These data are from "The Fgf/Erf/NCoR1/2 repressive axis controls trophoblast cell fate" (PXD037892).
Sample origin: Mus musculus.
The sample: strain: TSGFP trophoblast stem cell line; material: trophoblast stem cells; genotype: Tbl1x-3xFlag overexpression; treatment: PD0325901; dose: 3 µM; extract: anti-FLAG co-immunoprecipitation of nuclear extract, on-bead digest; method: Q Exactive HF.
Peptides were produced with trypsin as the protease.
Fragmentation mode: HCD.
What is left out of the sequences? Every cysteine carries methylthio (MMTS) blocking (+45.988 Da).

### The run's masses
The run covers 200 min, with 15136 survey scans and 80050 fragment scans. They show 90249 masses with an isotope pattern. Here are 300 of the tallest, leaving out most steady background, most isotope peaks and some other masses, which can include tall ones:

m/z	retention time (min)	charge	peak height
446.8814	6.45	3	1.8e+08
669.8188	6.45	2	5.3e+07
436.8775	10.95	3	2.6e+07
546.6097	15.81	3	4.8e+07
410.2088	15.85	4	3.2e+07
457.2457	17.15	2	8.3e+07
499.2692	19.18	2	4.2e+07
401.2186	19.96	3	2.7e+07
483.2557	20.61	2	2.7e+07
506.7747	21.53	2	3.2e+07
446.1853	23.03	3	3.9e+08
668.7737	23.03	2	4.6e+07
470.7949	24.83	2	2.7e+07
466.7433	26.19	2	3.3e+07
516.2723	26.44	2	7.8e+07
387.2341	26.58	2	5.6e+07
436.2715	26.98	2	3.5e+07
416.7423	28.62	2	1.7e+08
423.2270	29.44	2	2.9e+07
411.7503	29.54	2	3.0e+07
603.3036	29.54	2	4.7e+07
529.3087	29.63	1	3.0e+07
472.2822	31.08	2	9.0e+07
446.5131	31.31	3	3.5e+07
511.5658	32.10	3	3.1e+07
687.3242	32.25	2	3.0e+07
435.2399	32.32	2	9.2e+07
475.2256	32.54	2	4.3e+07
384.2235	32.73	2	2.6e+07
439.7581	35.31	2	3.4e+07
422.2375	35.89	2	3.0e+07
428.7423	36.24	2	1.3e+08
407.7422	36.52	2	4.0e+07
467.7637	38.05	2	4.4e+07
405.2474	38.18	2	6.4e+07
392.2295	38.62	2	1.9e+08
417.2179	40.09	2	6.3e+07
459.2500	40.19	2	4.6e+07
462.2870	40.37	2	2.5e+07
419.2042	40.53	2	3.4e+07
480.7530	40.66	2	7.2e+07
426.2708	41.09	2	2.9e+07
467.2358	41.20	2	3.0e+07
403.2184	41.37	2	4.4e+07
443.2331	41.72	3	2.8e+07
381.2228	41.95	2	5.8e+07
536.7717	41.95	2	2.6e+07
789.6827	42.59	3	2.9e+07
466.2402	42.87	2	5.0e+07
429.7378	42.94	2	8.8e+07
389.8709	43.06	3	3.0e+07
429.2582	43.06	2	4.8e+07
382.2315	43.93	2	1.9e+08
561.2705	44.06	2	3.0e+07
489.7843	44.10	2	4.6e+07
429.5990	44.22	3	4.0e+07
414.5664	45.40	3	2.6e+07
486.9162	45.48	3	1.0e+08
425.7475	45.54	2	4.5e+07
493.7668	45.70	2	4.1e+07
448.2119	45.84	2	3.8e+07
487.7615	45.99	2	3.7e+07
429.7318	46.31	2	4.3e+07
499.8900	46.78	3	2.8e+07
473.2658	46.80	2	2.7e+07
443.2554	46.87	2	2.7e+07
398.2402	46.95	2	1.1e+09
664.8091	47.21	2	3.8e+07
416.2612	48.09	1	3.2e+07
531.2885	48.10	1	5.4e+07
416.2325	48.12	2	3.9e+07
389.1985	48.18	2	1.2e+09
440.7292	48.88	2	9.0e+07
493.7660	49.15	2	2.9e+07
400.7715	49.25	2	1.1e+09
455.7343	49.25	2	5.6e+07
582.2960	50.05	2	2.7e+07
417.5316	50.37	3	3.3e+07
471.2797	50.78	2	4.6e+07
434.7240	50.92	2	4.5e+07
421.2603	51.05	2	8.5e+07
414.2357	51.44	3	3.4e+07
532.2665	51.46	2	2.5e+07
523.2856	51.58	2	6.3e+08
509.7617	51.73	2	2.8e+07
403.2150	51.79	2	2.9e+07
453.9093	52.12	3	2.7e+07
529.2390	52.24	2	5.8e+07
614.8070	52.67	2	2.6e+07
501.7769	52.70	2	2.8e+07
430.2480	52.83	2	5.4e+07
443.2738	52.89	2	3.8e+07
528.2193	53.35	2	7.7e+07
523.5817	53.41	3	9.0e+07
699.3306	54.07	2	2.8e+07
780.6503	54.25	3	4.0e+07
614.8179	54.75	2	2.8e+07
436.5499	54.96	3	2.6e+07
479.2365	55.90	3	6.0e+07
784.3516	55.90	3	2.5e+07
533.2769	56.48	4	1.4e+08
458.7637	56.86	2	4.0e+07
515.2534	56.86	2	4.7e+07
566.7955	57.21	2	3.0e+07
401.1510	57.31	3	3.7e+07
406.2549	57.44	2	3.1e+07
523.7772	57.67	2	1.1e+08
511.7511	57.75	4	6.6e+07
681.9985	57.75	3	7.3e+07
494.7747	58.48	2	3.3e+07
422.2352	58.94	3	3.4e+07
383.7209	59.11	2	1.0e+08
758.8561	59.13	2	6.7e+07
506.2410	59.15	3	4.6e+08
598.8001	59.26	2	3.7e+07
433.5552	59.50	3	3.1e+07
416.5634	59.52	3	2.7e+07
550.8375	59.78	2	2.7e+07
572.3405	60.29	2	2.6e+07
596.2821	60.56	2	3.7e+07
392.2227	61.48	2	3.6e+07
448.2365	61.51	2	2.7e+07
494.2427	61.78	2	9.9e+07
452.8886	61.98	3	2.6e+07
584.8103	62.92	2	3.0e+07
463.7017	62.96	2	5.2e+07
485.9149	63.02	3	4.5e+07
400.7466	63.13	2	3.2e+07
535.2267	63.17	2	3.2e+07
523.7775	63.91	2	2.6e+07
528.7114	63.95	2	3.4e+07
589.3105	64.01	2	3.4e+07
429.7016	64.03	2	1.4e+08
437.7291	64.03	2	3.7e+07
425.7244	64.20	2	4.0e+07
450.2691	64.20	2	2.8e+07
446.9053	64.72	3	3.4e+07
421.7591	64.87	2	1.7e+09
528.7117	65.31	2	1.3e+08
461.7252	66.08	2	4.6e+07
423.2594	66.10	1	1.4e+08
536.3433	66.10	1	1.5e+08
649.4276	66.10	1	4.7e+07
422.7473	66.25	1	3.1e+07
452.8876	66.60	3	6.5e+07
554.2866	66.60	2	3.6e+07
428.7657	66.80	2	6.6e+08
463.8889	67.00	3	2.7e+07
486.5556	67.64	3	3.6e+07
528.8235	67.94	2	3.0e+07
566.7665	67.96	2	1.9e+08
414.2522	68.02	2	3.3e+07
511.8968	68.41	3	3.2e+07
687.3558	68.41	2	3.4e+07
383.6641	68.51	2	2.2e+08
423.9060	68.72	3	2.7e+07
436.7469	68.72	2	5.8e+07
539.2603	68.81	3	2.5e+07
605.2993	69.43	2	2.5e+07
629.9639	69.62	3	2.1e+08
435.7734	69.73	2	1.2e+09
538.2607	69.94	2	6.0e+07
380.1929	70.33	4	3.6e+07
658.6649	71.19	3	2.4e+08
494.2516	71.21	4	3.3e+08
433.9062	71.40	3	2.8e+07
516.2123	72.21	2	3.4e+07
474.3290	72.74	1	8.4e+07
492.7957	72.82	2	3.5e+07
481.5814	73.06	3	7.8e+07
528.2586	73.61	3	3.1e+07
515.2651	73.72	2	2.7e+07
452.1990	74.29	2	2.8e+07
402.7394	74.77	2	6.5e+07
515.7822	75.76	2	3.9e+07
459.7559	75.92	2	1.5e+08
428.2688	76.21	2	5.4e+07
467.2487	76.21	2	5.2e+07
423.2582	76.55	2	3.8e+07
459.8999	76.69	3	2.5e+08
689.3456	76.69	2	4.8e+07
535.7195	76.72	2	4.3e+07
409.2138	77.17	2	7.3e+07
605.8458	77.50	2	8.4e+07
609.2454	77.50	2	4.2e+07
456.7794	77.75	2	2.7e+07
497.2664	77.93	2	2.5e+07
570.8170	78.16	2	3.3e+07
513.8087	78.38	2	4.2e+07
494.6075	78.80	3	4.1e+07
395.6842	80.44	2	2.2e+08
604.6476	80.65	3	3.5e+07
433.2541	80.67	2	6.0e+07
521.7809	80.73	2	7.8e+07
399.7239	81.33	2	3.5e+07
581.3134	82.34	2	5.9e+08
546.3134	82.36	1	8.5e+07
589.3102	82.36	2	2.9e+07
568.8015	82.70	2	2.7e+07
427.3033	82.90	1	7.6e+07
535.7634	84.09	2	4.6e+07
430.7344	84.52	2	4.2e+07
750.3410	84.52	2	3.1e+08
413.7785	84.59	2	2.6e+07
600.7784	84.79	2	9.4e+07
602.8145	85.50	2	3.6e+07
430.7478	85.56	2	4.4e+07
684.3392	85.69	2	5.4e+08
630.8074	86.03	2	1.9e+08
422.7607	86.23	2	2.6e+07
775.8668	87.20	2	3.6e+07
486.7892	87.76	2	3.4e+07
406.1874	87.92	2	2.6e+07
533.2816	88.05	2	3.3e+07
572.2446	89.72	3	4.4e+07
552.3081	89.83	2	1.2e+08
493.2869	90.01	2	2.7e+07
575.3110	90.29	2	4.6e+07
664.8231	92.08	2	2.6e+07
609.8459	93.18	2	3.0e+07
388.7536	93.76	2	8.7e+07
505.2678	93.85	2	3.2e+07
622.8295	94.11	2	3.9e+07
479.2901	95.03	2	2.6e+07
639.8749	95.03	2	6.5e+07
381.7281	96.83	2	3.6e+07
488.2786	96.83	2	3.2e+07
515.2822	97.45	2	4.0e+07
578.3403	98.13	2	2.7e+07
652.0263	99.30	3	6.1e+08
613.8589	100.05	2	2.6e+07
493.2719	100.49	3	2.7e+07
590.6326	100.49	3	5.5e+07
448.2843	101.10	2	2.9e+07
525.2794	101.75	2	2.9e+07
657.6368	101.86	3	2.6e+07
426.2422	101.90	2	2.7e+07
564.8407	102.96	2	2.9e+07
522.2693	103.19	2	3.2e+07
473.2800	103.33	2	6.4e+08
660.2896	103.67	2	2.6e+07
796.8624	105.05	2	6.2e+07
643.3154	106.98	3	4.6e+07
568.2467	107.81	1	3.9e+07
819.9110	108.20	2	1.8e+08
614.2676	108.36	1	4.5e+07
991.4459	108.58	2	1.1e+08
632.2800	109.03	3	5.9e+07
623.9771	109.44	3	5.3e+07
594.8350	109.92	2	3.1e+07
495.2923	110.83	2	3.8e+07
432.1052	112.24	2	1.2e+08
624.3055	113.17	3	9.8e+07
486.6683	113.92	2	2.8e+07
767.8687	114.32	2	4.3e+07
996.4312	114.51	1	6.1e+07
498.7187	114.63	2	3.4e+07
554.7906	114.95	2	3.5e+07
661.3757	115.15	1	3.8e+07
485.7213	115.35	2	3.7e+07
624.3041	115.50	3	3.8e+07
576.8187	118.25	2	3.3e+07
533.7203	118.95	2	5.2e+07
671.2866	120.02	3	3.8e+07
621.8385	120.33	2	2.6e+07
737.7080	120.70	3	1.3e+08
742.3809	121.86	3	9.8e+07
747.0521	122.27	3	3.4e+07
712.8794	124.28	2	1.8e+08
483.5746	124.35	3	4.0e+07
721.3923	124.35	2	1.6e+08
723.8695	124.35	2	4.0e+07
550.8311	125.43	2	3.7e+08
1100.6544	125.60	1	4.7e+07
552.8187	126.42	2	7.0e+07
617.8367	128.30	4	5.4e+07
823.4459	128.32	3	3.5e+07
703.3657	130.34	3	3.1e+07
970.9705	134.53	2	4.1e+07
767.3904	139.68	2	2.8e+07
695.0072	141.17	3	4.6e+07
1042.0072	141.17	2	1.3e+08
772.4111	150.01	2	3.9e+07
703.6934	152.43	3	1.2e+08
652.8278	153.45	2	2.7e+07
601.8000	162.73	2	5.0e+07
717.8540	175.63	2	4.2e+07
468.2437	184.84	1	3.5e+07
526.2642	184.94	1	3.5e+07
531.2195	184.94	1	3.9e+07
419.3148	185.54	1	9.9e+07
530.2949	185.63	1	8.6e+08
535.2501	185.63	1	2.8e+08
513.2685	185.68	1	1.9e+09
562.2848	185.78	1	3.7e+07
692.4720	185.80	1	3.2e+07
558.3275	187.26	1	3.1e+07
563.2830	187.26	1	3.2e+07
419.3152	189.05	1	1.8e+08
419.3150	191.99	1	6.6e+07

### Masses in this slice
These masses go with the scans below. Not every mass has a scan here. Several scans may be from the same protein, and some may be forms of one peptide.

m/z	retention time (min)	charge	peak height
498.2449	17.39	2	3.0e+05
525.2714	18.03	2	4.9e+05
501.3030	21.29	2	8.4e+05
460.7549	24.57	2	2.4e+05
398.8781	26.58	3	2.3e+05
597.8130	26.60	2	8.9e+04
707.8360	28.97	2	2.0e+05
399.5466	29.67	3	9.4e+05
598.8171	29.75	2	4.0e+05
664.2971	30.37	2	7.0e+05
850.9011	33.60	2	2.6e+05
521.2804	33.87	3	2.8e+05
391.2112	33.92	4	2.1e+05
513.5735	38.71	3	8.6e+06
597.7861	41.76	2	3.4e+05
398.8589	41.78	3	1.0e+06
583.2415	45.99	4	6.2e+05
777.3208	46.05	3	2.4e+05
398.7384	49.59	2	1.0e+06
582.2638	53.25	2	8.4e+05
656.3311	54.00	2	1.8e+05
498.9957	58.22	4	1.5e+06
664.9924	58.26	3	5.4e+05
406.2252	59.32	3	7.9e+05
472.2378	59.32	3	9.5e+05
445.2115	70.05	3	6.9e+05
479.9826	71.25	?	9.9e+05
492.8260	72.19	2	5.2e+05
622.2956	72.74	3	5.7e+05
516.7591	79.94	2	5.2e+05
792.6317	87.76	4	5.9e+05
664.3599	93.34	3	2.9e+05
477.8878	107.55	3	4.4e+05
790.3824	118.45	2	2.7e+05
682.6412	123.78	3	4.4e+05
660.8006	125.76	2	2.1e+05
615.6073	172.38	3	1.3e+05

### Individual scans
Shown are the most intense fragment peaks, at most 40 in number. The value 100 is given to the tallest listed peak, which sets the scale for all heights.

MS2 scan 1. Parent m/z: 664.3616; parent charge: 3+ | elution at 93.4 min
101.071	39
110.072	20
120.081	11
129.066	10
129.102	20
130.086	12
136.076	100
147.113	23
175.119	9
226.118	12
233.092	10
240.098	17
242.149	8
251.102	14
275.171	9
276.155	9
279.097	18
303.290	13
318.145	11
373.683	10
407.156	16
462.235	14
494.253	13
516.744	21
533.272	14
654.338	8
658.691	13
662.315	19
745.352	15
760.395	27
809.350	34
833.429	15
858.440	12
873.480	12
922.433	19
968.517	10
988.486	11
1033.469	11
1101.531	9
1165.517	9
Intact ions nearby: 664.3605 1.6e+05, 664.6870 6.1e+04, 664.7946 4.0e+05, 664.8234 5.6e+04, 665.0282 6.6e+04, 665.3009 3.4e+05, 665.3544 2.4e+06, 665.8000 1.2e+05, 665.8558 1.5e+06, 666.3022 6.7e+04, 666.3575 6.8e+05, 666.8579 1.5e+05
Proposed peptide: QQEQLHLQLLTQQQAGK [90%]
From: Forkhead box protein P4 (Foxp4, Q9DBY0)
Ions assigned: a1 (101.07), y7 (760.40), y1 (147.11), y1-H2O (129.10), imm H (110.07), b2-NH3 (240.10), b8-H2O++ (494.25), precursor-NH3+++ (658.69), y8 (873.48), y1-NH3 (130.09), b8-NH3 (988.49), b6-H2O++ (373.68), y3 (275.17)
Probably co-isolated: YDQLM[Oxidation]EAWEK (2+), giving y2 (276.16), b2 (279.10), b3 (407.16), y3 (462.24), y4 (533.27), y5 (662.32), y6 (809.35), y7 (922.43), y9 (1165.52)

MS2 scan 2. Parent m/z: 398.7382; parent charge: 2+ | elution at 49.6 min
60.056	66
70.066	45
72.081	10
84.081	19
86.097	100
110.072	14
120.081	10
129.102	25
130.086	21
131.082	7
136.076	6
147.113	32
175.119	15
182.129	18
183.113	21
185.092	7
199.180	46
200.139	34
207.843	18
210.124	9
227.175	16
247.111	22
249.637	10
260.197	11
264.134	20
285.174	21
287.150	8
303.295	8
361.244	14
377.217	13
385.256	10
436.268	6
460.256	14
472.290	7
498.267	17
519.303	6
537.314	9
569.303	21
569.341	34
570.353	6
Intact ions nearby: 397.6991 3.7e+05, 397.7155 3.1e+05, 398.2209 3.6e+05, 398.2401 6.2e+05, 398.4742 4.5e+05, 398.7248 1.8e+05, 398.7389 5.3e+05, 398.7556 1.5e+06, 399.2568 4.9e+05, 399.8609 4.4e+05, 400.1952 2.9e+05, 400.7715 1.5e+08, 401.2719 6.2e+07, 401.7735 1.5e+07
Proposed peptide: QVPSPLR [75%]
From: Integrator complex subunit 6 (Ints6, Q6PCM2), if the peptide is right
Ions assigned: imm L/I (86.10), imm P (70.07), y5 (569.34), a2 (200.14), y5++ (285.17), y1 (175.12), y3 (385.26), imm V (72.08), b2-H2O (210.12), y4 (472.29)

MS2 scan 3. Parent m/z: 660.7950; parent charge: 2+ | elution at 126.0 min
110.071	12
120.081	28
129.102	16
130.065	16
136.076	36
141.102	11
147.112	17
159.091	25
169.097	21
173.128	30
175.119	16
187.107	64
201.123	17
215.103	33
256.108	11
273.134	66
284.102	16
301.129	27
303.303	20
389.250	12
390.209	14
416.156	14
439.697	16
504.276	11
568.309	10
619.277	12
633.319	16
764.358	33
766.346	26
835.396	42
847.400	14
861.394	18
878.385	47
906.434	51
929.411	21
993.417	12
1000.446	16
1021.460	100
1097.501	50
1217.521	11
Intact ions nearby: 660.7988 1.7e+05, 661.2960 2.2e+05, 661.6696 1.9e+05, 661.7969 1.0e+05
Proposed peptide: DVLDPFNDEEK [60%]
From: Ubinuclein-1 (Ubn1, Q4G0F8), if the peptide is right
Ions assigned: a2 (187.11), y7 (878.39), b2 (215.10), imm F (120.08), y1 (147.11), y1-H2O (129.10), y7++ (439.70), y8 (993.42)

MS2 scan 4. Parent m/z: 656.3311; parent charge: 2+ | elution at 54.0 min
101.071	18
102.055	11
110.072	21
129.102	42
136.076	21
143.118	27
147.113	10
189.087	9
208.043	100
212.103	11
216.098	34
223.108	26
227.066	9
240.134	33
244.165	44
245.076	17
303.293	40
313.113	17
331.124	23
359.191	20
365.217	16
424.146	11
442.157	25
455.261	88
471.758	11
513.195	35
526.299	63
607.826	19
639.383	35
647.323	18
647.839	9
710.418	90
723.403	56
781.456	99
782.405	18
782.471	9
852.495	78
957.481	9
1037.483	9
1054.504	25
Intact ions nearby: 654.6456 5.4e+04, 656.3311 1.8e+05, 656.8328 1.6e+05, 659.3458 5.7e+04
Proposed peptide: no confident match

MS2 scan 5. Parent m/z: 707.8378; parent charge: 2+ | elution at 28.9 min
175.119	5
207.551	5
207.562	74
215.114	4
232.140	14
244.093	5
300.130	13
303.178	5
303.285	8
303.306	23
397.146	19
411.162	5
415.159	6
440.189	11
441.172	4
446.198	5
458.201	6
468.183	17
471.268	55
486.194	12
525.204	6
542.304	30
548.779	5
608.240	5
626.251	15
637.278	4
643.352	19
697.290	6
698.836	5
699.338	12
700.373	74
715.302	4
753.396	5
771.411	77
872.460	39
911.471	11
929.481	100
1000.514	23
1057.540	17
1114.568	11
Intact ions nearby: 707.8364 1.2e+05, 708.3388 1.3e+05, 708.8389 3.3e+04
Proposed peptide: ADGGGGAGTAGTAPAAGR [99%]
From: Forkhead box protein P4 (Foxp4, Q9DBY0)
Ions assigned: y11 (929.48), y9 (771.41), y8 (700.37), y5 (471.27), y10 (872.46), y6 (542.30), y12 (1000.51), b6-H2O (397.15), y7 (643.35), b7-H2O (468.18), y13 (1057.54), b9-H2O (626.25), y2 (232.14), b7 (486.19), y11-H2O (911.47), y14 (1114.57), b6 (415.16), a7 (458.20), b10-H2O (697.29), b8-H2O (525.20), y1 (175.12), y9-H2O (753.40), y3 (303.18), precursor-H2O++ (698.84), y14-H2O++ (548.78), b3 (244.09), b10 (715.30), y2-NH3 (215.11)

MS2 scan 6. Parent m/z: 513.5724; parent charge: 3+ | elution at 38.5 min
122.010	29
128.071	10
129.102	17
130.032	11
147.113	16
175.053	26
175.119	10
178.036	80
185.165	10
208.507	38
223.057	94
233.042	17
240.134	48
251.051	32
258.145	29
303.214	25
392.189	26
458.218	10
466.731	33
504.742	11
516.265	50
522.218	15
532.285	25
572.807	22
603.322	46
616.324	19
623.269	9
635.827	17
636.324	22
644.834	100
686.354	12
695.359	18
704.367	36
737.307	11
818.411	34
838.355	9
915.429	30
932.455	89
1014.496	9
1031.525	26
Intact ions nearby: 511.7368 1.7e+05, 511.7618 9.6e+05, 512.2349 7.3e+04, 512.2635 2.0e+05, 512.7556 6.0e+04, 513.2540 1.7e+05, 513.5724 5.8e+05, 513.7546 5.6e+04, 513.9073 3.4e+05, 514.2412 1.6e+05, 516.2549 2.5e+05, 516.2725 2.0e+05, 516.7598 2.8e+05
Proposed peptide: unidentified

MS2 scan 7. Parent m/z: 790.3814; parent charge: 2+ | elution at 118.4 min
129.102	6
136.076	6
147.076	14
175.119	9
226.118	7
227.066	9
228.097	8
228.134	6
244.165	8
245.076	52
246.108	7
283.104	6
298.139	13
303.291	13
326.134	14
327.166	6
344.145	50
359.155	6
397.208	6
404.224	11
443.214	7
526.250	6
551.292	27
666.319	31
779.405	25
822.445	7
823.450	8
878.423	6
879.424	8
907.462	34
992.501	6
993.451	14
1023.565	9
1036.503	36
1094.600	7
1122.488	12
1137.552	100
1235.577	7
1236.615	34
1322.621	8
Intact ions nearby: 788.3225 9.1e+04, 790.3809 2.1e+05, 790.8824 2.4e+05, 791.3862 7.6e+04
Proposed peptide: EDVVTEQIDFSAAR [99%]
From: PALM2-AKAP2 fusion protein (Pakap, O54931)
Ions assigned: y10 (1137.55), b2 (245.08), b3 (344.15), y9 (1036.50), y8 (907.46), y11 (1236.62), y6 (666.32), y5 (551.29), y7 (779.41), b3-H2O (326.13), y4 (404.22), b2-H2O (227.07), y1 (175.12), b4 (443.21), b5-H2O (526.25), int TEQ (359.16)

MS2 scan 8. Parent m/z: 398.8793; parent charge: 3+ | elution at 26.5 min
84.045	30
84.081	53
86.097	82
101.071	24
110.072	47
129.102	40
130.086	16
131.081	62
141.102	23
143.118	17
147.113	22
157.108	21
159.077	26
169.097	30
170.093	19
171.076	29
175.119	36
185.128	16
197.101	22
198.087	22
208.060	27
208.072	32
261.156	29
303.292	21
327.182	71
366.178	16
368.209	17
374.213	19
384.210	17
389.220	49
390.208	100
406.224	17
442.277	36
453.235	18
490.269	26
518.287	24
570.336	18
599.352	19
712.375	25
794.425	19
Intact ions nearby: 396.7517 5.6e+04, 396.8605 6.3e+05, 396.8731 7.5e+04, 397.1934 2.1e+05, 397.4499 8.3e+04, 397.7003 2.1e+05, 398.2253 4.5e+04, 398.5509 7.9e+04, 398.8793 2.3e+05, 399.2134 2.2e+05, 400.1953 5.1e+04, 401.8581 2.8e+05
Proposed peptide: QSPAVNSHIGGK [90%]
From: Integrator complex subunit 6 (Ints6, Q6PCM2)
Ions assigned: imm L/I (86.10), y10+++ (327.18), y3++ (131.08), imm K-NH3 (84.08), imm H (110.07), y1-H2O (129.10), imm Q-NH3 (84.05), y3 (261.16), y10++ (490.27), y7 (712.38), a1 (101.07), b2-H2O (198.09), y1 (147.11), y8++ (406.22), b4-H2O (366.18), y1-NH3 (130.09)

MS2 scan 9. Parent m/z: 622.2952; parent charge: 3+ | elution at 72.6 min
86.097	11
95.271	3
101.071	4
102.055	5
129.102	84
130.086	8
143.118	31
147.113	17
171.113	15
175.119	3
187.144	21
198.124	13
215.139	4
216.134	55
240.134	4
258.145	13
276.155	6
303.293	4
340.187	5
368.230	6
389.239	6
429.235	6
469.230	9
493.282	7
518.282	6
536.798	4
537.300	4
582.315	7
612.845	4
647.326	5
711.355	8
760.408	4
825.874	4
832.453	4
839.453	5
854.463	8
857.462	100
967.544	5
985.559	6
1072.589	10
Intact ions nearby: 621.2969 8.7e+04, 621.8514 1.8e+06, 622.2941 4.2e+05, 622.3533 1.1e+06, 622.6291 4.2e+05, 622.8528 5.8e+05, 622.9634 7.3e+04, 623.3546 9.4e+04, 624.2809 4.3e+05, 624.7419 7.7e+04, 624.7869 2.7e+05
Proposed peptide: TIEEQLDEEHLESHR [60%]
From: PALM2-AKAP2 fusion protein (Pakap, O54931), if the peptide is right
Ions assigned: a2 (187.14), imm L/I (86.10), imm E (102.06), b2 (215.14), y13++ (825.87), imm Q (101.07), y1 (175.12)
Probably co-isolated: GLSKPLEELEK (2+), giving y1 (147.11), b2 (171.11), b3 (258.15), y2 (276.16), y3 (389.24), y4 (518.28), y5 (647.33), y6 (760.41), b8 (854.46), y7 (857.46), b9 (967.54), y8 (985.56), y9 (1072.59)

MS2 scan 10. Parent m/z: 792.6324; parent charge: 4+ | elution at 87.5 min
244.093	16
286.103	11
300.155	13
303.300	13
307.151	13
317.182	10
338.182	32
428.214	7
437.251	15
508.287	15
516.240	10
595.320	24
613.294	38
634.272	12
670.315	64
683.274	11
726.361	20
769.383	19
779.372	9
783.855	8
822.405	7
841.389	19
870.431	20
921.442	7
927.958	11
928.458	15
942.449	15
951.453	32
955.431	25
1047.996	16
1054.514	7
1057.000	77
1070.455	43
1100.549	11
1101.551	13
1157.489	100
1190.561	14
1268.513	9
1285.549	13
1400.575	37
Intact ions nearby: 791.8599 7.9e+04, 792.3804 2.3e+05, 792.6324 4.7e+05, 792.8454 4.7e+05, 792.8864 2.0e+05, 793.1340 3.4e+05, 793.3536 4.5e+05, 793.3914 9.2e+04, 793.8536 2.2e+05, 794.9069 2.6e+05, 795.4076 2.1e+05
Proposed peptide: EEPAEAEEDRRPGPPLGAPNPSTVGPPEDR picked at isotope +1 [90%]
From: Forkhead box protein P4 (Foxp4, Q9DBY0)
Ions assigned: b20++ (1057.00), y6 (670.32), y5 (613.29), b18++ (951.45), y8 (870.43), y7 (769.38), b20-H2O++ (1048.00), b18-H2O++ (942.45), b23-H2O++ (1190.56), y5++ (307.15), y4 (516.24), y10 (1054.51)

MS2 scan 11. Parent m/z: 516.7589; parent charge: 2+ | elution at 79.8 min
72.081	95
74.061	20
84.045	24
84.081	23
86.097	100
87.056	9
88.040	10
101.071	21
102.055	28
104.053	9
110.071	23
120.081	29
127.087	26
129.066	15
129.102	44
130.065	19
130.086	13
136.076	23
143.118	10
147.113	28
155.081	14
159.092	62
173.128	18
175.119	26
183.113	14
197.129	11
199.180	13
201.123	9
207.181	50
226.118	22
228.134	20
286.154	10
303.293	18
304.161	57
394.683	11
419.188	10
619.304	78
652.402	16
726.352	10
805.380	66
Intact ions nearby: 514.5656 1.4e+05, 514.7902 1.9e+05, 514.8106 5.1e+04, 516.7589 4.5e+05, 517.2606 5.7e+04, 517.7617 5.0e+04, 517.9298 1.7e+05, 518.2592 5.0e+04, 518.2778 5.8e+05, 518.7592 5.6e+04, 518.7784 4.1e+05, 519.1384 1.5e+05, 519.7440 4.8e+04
Proposed peptide: GAVWTVDER [99%]
From: Forkhead box protein P4 (Foxp4, Q9DBY0)
Ions assigned: imm V (72.08), y5 (619.30), y6 (805.38), imm W (159.09), y2 (304.16), imm E (102.06), y1 (175.12), imm E-H2O (84.05), a2 (101.07), imm T (74.06), b3 (228.13), int TV-CO (173.13), b2 (129.07), int TV-H2O (183.11), y6-NH3++ (394.68), y2-H2O (286.15), imm D (88.04), y3 (419.19), int TV (201.12)

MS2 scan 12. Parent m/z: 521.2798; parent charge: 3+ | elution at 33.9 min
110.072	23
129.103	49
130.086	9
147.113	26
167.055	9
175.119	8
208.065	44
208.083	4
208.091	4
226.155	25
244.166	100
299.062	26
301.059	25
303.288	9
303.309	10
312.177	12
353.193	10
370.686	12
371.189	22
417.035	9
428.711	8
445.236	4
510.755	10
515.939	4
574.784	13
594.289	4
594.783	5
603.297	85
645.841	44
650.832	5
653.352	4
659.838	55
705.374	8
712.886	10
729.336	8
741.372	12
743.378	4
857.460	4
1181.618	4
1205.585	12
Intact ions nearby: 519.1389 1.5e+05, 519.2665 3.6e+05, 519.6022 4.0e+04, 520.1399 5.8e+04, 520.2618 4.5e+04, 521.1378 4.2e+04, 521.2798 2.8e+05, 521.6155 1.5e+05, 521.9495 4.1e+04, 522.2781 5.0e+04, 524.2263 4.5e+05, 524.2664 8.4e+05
Proposed peptide: HKRPGEPSMQGIPK [99%]
From: Integrator complex subunit 6 (Ints6, Q6PCM2)
Ions assigned: y2 (244.17), b11++ (603.30), b12++ (659.84), y1-H2O (129.10), y1 (147.11), y2-H2O (226.16), imm H (110.07), b10++ (574.78), b11 (1205.59), y13++ (712.89), b9++ (510.76), b6++ (353.19), y1-NH3 (130.09), b6 (705.37), b11-NH3++ (594.78), b12-H2O++ (650.83), b11-H2O++ (594.29), y7-NH3 (743.38), b8++ (445.24), y8 (857.46)

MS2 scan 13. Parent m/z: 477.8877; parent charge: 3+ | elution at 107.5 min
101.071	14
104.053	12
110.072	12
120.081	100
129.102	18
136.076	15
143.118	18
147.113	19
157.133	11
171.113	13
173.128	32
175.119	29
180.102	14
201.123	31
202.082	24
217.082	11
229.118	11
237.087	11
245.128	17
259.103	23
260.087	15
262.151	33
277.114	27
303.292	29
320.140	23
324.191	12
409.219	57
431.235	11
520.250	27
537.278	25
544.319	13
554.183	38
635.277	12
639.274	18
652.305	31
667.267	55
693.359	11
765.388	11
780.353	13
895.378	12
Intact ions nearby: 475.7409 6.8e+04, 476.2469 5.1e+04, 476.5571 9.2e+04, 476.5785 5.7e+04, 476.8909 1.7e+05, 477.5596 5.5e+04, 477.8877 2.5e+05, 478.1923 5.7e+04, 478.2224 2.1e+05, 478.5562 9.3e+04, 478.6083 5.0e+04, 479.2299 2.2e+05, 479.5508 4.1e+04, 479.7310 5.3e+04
Proposed peptide: DEDHGILDQFSR [99%]
From: PALM2-AKAP2 fusion protein (Pakap, O54931)
Ions assigned: imm F (120.08), y3 (409.22), b6 (667.27), b5 (554.18), y2 (262.15), y5 (652.31), int LD-CO (201.12), y1 (175.12), y4-NH3 (520.25), y4 (537.28), a6 (639.27), int GI-CO (143.12), y2-NH3 (245.13), imm Q (101.07), b7 (780.35), int GI (171.11), b8 (895.38), y5-NH3 (635.28), imm H (110.07), int LD (229.12), y6 (765.39), a2 (217.08)

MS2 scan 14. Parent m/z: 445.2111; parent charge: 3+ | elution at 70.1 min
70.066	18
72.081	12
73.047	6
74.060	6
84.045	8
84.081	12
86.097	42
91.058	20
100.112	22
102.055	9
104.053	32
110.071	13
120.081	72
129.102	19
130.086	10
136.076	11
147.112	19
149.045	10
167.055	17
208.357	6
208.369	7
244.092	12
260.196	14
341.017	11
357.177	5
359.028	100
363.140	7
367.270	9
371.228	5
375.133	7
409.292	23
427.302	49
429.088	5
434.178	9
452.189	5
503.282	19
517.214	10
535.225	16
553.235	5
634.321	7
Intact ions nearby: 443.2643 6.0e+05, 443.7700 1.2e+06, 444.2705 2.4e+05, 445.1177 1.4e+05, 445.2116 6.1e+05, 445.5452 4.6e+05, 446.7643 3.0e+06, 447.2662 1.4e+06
Proposed peptide: ENHATFMNELK [99%]
From: Integrator complex subunit 6 (Ints6, Q6PCM2) (or a close relative)
Ions assigned: imm F (120.08), imm L/I (86.10), imm M (104.05), y1-H2O (129.10), y1 (147.11), y4 (503.28), b5-H2O (535.23), y2 (260.20), imm H (110.07), imm K-NH3 (84.08), b2 (244.09), y1-NH3 (130.09), b4-H2O (434.18), a1 (102.06), imm E-H2O (84.05), b3-H2O (363.14), int MNE (375.13), y5 (634.32), y1++ (74.06), y3-H2O (371.23), int NEL (357.18), b5 (553.24), b4 (452.19)

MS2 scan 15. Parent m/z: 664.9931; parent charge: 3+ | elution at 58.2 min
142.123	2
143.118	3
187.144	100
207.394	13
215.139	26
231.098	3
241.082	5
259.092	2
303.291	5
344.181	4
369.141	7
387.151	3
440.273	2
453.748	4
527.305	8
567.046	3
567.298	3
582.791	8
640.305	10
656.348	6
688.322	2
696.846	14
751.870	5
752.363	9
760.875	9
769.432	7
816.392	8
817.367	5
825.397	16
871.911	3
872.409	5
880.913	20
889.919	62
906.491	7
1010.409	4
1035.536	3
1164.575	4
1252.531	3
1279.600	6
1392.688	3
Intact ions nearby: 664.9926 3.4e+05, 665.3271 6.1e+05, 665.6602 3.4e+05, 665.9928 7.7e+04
Proposed peptide: TIEEQLDEEHLESHRK [99%]
From: PALM2-AKAP2 fusion protein (Pakap, O54931)
Ions assigned: a2 (187.14), y14++ (889.92), b2 (215.14), y14-H2O++ (880.91), y13++ (825.40), y11++ (696.85), y10++ (640.31), y12-NH3++ (752.36), y12++ (760.88), y13-H2O++ (816.39), y9++ (582.79), y4 (527.31), y6 (769.43), y7 (906.49), int EEQ-H2O (369.14), y5 (656.35), y10 (1279.60), int EE-H2O (241.08), y12-H2O++ (751.87), b3 (344.18), y9 (1164.58), y7++ (453.75), int EEQ (387.15), int EE-CO (231.10), y11 (1392.69), y8 (1035.54), int EE (259.09), y3 (440.27)

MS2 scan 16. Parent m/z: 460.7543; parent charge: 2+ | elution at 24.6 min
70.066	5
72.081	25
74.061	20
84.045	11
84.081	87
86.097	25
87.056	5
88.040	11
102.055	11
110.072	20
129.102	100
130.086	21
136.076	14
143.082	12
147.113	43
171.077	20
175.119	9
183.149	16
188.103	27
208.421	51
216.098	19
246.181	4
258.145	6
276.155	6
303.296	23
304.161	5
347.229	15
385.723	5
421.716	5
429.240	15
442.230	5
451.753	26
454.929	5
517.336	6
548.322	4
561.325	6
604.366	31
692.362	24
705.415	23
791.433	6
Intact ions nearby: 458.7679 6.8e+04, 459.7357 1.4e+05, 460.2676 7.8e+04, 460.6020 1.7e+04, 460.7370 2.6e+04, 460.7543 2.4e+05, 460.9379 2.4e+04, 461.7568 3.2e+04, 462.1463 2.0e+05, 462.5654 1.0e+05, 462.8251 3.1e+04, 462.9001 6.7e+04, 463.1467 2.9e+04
Proposed peptide: TNTSKELK [90%]; or TNTSKLEK [5%]
The peaks leave doubt about the order of one residue pair.
From: Xin actin-binding repeat-containing protein 2 (Xirp2, Q4U4S6)
Ions assigned, assuming the first: y1-H2O (129.10), imm K-NH3 (84.08), y1 (147.11), y5 (604.37), a2 (188.10), precursor-H2O++ (451.75), imm L/I (86.10), y6 (705.42), y1-NH3 (130.09), a1 (74.06), b2 (216.10), imm E-H2O (84.05), imm E (102.06), y4 (517.34), imm N (87.06)

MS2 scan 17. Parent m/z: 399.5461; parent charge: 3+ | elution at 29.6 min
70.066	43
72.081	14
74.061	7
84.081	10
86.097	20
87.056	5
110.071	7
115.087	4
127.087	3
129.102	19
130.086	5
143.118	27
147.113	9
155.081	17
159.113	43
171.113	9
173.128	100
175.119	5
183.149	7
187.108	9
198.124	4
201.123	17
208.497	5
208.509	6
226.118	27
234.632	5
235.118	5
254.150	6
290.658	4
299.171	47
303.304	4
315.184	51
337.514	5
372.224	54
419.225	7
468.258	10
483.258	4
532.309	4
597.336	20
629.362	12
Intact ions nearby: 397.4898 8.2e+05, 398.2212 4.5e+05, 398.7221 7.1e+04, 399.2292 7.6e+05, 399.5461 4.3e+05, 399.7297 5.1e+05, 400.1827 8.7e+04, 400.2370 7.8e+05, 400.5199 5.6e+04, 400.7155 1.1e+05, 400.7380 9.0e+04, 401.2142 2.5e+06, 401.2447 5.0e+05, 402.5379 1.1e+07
Proposed peptide: SVPGVTSTPHSK [85%]
From: PALM2-AKAP2 fusion protein (Pakap, O54931)
Ions assigned: a2 (159.11), imm P (70.07), y4-NH3++ (226.12), y1-H2O (129.10), imm V (72.08), imm K-NH3 (84.08), y4 (468.26), y1 (147.11), b2 (187.11), imm H (110.07), y1++ (74.06), int VPG (254.15), y10+++ (337.51), y1-NH3 (130.09), y4++ (234.63)

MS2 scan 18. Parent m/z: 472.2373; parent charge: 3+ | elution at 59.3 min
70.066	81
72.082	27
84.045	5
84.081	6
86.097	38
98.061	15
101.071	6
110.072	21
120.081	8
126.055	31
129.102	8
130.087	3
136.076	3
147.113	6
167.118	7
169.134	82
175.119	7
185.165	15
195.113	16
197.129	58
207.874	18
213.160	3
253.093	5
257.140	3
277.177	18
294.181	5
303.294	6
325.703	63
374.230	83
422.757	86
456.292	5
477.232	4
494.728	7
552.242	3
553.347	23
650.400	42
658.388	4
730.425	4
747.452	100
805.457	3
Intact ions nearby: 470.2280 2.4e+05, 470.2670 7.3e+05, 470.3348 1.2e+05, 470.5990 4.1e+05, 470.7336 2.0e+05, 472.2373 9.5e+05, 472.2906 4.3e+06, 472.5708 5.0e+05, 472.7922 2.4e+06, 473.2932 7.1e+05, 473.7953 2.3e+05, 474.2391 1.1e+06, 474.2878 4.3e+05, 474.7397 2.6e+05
Proposed peptide: IVVDHDADFQGAK [90%]
From: ZZ-type zinc finger-containing protein 3 (Zzz3, Q6KAQ7)
Ions assigned: imm L/I (86.10), imm V (72.08), imm H (110.07), a2 (185.17), y1-H2O (129.10), imm F (120.08), y9++ (494.73), imm Q (101.07), y1 (147.11), imm K-NH3 (84.08), imm Q-NH3 (84.05), b2 (213.16), y1-NH3 (130.09), y10++ (552.24)

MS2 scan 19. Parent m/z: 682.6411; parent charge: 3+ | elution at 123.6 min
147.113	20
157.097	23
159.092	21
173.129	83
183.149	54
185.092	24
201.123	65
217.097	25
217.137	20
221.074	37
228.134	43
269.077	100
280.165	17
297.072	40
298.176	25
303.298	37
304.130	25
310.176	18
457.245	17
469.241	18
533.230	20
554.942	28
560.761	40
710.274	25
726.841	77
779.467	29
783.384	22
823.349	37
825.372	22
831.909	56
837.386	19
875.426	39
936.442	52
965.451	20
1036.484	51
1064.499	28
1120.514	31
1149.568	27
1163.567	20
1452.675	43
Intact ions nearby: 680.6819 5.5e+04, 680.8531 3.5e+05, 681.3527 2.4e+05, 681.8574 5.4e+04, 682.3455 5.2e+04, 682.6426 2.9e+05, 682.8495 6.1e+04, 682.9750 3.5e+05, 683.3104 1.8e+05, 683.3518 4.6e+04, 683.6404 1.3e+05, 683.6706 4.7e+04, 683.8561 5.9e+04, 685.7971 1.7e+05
Proposed peptide: FCSPISSELAQNHEFYK [99%]
From: Forkhead box protein P4 (Foxp4, Q9DBY0)
Ions assigned: a2 (269.08), y12++ (726.84), y14++ (831.91), y8 (1036.48), y12 (1452.68), b2 (297.07), y15++ (875.43), y14+++ (554.94), y9 (1149.57), int SPI (298.18), y13++ (783.38), y7 (965.45), y1 (147.11), y6 (837.39), y2 (310.18), y3 (457.25), int SPI-H2O (280.17)

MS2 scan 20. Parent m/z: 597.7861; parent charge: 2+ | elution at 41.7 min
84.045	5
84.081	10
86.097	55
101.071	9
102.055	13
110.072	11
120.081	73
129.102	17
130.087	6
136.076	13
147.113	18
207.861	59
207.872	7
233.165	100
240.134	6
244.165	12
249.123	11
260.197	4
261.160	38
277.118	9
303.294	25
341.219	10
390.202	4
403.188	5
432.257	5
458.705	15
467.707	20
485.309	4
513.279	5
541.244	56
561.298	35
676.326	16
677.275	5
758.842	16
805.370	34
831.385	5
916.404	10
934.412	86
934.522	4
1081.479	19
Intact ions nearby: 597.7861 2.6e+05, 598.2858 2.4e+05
Proposed peptide: LFEEDEREK [99%]
From: PALM2-AKAP2 fusion protein (Pakap, O54931)
Ions assigned: a2 (233.17), y7 (934.41), imm F (120.08), y8++ (541.24), imm L/I (86.10), b2 (261.16), y4 (561.30), y6 (805.37), y7++ (467.71), y8 (1081.48), y1 (147.11), y1-H2O (129.10), y5 (676.33), y7-H2O++ (458.71), imm E (102.06), int FE-CO (249.12), imm K-NH3 (84.08), y7-H2O (916.40), int FE (277.12), y1-NH3 (130.09), y6++ (403.19), imm E-H2O (84.05), y3 (432.26), b3 (390.20)

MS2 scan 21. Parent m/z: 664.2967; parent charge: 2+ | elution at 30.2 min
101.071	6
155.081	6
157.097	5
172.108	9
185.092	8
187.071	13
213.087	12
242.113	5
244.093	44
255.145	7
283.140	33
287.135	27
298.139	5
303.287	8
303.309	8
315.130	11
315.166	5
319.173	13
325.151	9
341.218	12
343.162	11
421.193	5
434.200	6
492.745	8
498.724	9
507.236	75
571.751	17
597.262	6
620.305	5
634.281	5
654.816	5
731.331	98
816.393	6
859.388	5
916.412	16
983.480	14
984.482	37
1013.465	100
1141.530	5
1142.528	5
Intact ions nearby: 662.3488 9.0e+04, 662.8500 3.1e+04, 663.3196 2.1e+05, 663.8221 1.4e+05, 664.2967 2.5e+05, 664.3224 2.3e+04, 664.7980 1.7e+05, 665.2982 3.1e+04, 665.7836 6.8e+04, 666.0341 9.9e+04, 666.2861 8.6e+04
Proposed peptide: GEGAPGQPAEDSGR [99%]
From: Forkhead box protein P4 (Foxp4, Q9DBY0)
Ions assigned: y10 (1013.47), y7 (731.33), y10++ (507.24), b3 (244.09), int PGQ (283.14), a4 (287.14), y9 (916.41), b2 (187.07), y3 (319.17), b4 (315.13), y10-NH3++ (498.72), y4 (434.20), imm Q (101.07), int PG (155.08), b7 (597.26), y6 (634.28), y8-H2O++ (421.19), y8 (859.39), y12 iso1 (1142.53), int PAE (298.14), y12 (1141.53)
Probably co-isolated: SPGTPAGEGSGSPPK (2+), giving b2 (185.09), b3 (242.11), y3 (341.22), b4 (343.16), y11 (983.48)

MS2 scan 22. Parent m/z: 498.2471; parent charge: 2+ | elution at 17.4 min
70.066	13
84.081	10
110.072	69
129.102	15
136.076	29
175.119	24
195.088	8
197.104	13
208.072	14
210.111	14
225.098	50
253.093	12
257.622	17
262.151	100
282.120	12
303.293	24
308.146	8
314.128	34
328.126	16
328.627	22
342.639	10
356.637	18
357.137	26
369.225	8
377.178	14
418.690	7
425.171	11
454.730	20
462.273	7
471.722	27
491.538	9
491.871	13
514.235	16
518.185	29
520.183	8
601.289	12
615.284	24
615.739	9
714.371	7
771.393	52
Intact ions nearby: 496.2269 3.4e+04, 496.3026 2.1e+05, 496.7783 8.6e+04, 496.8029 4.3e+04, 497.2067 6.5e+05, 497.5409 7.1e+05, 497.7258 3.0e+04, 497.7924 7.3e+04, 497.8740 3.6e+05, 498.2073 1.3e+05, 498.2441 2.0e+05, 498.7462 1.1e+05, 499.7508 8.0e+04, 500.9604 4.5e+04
Proposed peptide: SHGLSMAHR [99%]
From: Integrator complex subunit 6 (Ints6, Q6PCM2)
Ions assigned: imm H (110.07), y7 (771.39), b2 (225.10), y1 (175.12), y8++ (454.73), a2 (197.10), b3 (282.12), y5 (601.29), y6 (714.37)

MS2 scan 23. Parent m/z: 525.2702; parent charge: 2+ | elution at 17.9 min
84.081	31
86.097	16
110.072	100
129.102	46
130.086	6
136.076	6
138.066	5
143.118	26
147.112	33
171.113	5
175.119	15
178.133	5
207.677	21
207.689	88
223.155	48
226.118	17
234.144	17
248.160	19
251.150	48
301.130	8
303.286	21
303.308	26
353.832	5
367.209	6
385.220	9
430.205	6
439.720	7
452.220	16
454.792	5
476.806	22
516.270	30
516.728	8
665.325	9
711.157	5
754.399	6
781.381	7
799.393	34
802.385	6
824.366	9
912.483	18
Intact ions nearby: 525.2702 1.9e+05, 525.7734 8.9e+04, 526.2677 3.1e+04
Proposed peptide: HLDGIEHTK [99%]
From: PALM2-AKAP2 fusion protein (Pakap, O54931)
Ions assigned: imm H (110.07), b2 (251.15), a2 (223.16), y1-H2O (129.10), y7 (799.39), y1 (147.11), imm K-NH3 (84.08), precursor-H2O++ (516.27), int GI-CO (143.12), y2 (248.16), y8 (912.48), imm L/I (86.10), b8++ (452.22), y3 (385.22), b6 (665.33), y7-H2O (781.38), b7 (802.39), y1-NH3 (130.09), y3-H2O (367.21), int GI (171.11)

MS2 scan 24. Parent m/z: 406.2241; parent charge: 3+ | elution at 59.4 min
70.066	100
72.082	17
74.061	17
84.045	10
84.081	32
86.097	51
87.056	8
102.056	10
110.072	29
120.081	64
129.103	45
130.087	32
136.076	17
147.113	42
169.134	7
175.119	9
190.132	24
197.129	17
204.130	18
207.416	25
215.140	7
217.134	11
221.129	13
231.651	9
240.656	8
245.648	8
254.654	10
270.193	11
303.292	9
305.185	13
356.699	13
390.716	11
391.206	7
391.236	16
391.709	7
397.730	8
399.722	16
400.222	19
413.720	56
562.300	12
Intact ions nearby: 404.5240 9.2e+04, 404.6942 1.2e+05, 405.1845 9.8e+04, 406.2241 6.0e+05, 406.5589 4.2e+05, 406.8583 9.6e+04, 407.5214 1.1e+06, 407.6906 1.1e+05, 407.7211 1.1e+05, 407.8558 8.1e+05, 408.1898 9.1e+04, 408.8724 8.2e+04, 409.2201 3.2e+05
Proposed peptide: RLHTFGNPFK [99%]
From: Integrator complex subunit 6 (Ints6, Q6PCM2) (or a close relative)
Ions assigned: imm P (70.07), imm F (120.08), b7++ (413.72), imm L/I (86.10), y1-H2O (129.10), y1 (147.11), y1-NH3 (130.09), imm K-NH3 (84.08), imm H (110.07), precursor-H2O+++ (400.22), b3++ (204.13), y1++ (74.06), y3 (391.24), b6++ (356.70), y5 (562.30), b2 (270.19), b4++ (254.65), b4-H2O++ (245.65), imm N (87.06)

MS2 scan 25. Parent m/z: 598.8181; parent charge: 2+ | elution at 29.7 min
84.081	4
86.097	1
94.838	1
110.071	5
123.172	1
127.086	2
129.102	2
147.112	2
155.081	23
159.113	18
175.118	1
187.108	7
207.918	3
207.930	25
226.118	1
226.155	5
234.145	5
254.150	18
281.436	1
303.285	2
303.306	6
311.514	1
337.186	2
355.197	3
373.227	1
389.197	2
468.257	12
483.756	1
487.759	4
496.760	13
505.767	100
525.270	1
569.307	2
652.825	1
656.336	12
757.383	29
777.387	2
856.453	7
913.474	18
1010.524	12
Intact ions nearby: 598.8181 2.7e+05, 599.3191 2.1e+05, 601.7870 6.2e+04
The same neutral mass as scan 17, at another charge and at about the same time. Shared peaks include scan 17's b2, y1 and y4.
Proposed peptide: SVPGVTSTPHSK [99%]
From: PALM2-AKAP2 fusion protein (Pakap, O54931)
Ions assigned: y10++ (505.77), y7 (757.38), int PG (155.08), a2 (159.11), y9 (913.47), int VPG (254.15), y10-H2O++ (496.76), y10 (1010.52), y6 (656.34), y4 (468.26), y8 (856.45), b2 (187.11), imm H (110.07), y2 (234.15), imm K-NH3 (84.08), int PGVT (355.20), y1-H2O (129.10), y1 (147.11), int PG-CO (127.09), y5 (569.31)

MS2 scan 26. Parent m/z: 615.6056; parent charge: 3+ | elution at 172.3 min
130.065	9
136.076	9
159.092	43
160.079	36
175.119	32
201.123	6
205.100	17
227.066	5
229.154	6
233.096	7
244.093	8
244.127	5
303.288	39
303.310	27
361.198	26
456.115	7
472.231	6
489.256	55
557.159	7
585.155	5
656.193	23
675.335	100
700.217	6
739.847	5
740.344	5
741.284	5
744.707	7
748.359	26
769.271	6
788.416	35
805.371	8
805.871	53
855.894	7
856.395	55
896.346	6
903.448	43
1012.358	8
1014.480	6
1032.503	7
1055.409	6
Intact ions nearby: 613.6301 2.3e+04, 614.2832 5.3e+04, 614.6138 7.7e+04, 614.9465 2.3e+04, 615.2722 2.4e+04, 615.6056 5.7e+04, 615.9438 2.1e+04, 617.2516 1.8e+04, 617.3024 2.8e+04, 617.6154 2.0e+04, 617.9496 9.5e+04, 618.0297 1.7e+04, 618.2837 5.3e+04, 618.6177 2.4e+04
Proposed peptide: unidentified

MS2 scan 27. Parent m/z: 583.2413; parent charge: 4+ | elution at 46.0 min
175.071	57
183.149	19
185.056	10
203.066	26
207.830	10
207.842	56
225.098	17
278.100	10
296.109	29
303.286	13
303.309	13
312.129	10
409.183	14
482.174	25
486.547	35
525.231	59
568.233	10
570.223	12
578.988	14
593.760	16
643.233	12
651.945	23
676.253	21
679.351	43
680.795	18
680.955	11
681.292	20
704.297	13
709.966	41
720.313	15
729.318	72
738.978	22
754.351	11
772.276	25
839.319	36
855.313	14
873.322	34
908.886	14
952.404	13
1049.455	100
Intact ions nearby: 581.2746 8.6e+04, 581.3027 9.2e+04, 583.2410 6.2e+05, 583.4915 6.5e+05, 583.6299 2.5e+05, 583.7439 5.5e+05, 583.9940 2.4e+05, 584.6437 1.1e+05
Proposed peptide: DSSSHEETPSSHPLYGHGECK [99%]
From: Forkhead box protein P4 (Foxp4, Q9DBY0)
Ions assigned: y9 (1049.46), y13++ (729.32), y9++ (525.23), a2 (175.07), y19+++ (709.97), y7 (839.32), y13+++ (486.55), b8 (873.32), y2 (296.11), b2 (203.07), b7 (772.28), y4 (482.17), y17+++ (651.95), y20+++ (738.98), y6 (676.25), y18+++ iso1 (681.29), y12++ (680.80), int SH (225.10), y10++ (593.76), y13-H2O++ (720.31), y16++ (908.89), b8-H2O (855.31), precursor-NH3++++ (578.99), int PSSH (409.18), y8 (952.40), b6 (643.23), y18+++ (680.96), b2-H2O (185.06), int SSH (312.13), y2-H2O (278.10)

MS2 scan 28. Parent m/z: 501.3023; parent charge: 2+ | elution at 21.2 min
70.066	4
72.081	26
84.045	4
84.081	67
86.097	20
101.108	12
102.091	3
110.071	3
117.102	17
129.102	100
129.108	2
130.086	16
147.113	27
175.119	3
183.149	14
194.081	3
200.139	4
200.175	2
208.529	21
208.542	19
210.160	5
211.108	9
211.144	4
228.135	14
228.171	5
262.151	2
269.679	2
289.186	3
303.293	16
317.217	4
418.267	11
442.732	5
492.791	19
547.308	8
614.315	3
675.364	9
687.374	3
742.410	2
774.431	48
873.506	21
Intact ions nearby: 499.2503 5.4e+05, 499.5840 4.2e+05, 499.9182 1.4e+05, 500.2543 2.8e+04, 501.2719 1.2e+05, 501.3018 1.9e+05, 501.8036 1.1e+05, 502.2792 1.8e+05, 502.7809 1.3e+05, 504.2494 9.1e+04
Proposed peptide: KVVQETGIK [99%]
From: Integrator complex subunit 6 (Ints6, Q6PCM2)
Ions assigned: y1-H2O (129.10), imm K-NH3 (84.08), y7 (774.43), y1 (147.11), imm V (72.08), y8 (873.51), imm L/I (86.10), precursor-NH3++ (492.79), y1-NH3 (130.09), int VQ (228.14), a1 (101.11), y4 (418.27), y6 (675.36), y5 (547.31), b2-H2O (210.16), b2 (228.17), y3 (317.22), b2-NH3 (211.14), imm E-H2O (84.05), int VQ-CO (200.14), a2 (200.18), b7 (742.41)

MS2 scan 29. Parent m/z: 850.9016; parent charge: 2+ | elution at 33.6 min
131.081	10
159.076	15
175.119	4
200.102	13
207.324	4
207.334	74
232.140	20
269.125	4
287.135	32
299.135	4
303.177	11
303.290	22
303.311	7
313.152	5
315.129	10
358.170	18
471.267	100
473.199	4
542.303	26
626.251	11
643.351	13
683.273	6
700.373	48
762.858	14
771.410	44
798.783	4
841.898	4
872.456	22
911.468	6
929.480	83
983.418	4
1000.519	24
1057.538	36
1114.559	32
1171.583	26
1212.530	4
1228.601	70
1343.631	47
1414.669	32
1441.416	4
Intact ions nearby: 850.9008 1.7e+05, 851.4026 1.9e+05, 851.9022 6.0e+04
Compared with scan 5, the neutral mass is about 286.13 Da heavier. The peaks in common include scan 5's y7, y8, y9, y10, y11, y12, y13 and y14.
Proposed peptide: SAQADGGGGAGTAGTAPAAGR [99%]
From: Forkhead box protein P4 (Foxp4, Q9DBY0)
Ions assigned: y5 (471.27), y11 (929.48), y16 (1228.60), y8 (700.37), y17 (1343.63), y9 (771.41), y13 (1057.54), y18 (1414.67), y14 (1114.56), b3 (287.14), y6 (542.30), y15 (1171.58), y12 (1000.52), y10 (872.46), y2 (232.14), b4 (358.17), b2 (159.08), y19-H2O++ (762.86), y7 (643.35), int AQ (200.10), y3 (303.18), b8-H2O (626.25), int QAD (315.13), a2 (131.08), b9-H2O (683.27), y11-H2O (911.47), b5 (473.20), y1 (175.12), precursor-H2O++ (841.90), b13-H2O (983.42), b16-H2O (1212.53), b3-H2O (269.13)

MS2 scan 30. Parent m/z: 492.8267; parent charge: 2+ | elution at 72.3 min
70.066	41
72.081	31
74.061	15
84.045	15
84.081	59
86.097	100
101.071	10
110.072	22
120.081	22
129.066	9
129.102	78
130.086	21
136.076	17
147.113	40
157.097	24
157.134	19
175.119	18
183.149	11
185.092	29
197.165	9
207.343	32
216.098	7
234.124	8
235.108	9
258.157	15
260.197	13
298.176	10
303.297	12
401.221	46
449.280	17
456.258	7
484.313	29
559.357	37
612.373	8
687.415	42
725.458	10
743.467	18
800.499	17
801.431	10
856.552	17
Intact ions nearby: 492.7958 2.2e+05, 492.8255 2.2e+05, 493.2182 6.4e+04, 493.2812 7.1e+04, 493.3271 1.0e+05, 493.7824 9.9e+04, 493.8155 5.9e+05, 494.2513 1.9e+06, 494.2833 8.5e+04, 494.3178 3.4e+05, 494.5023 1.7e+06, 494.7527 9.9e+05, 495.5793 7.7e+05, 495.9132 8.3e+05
Proposed peptide: KLEQLLLK [60%]; or KGALLELLK [35%]
More than one peptide fits the precursor and some of the fragments.
From: ZZ-type zinc finger-containing protein 3 (Zzz3, Q6KAQ7), if the peptide is right
Ions assigned, assuming the first: imm L/I (86.10), y1-H2O (129.10), imm K-NH3 (84.08), y1 (147.11), precursor-NH3++ (484.31), y1-NH3 (130.09), y6 (743.47), y7 (856.55), imm E-H2O (84.05), y2 (260.20), imm Q (101.07), b6 (725.46), b5-NH3++ (298.18), b5 (612.37)

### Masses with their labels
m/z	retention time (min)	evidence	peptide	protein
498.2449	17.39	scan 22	SHGLSMAHR	Ints6
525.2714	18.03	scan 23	HLDGIEHTK	Pakap
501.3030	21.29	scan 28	KVVQETGIK	Ints6
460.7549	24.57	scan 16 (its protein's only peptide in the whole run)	TNTSKELK	Xirp2 (rests on one peptide)
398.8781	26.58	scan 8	QSPAVNSHIGGK	Ints6
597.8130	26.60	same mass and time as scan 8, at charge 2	QSPAVNSHIGGK	Ints6
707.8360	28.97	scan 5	ADGGGGAGTAGTAPAAGR	Foxp4
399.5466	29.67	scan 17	SVPGVTSTPHSK	Pakap
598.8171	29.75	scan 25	SVPGVTSTPHSK	Pakap
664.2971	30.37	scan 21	GEGAPGQPAEDSGR	Foxp4
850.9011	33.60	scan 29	SAQADGGGGAGTAGTAPAAGR	Foxp4
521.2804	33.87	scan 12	HKRPGEPSMQGIPK	Ints6
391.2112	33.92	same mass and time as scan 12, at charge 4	HKRPGEPSMQGIPK	Ints6
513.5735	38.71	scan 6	unknown	-
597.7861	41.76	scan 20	LFEEDEREK	Pakap
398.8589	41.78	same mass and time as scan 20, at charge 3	LFEEDEREK	Pakap
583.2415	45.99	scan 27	DSSSHEETPSSHPLYGHGECK	Foxp4
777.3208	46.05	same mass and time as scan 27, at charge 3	DSSSHEETPSSHPLYGHGECK	Foxp4
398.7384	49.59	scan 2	QVPSPLR (uncertain)	Ints6, if the peptide is right
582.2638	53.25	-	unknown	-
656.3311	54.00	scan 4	unknown	-
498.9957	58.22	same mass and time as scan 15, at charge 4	TIEEQLDEEHLESHRK	Pakap
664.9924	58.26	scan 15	TIEEQLDEEHLESHRK	Pakap
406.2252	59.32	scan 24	RLHTFGNPFK	Ints6 (or a close relative)
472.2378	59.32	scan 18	IVVDHDADFQGAK	Zzz3
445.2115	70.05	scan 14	ENHATFMNELK	Ints6 (or a close relative)
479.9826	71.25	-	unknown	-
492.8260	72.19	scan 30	KLEQLLLK (uncertain)	Zzz3, if the peptide is right
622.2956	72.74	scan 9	TIEEQLDEEHLESHR (uncertain)	Pakap, if the peptide is right
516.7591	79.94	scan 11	GAVWTVDER	Foxp4
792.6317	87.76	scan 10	EEPAEAEEDRRPGPPLGAPNPSTVGPPEDR picked at isotope +1	Foxp4
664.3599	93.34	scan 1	QQEQLHLQLLTQQQAGK	Foxp4
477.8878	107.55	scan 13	DEDHGILDQFSR	Pakap
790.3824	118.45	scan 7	EDVVTEQIDFSAAR	Pakap
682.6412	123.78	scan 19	FCSPISSELAQNHEFYK	Foxp4
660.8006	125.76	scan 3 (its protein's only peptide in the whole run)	DVLDPFNDEEK (uncertain)	Ubn1, if the peptide is right (rests on one peptide)
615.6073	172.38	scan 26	unknown	-

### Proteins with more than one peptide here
- Scans 1, 5, 10, 11, 19, 21, 27 and 29: 8 peptides of Forkhead box protein P4 (Foxp4, Q9DBY0). These scans cover residues 24-44, 155-171, 238-251, 295-315, 438-454, 525-533 and 631-660 of its 795 residues.
- Scans 7, 13, 15, 17, 20, 23 and 25: 6 peptides of PALM2-AKAP2 fusion protein (Pakap, O54931). These scans cover residues 208-219, 389-397, 445-460, 522-544 and 666-677 of its 1089 residues. Scan 9 may belong here too.
- Scans 8, 12, 14, 22, 24 and 28: 6 peptides of Integrator complex subunit 6 (Ints6, Q6PCM2). These scans cover residues 68-78, 477-485, 490-498, 610-619, 641-654 and 668-679 of its 883 residues. 2 of the peptides could also come from a close relative. Scan 2 may belong here too.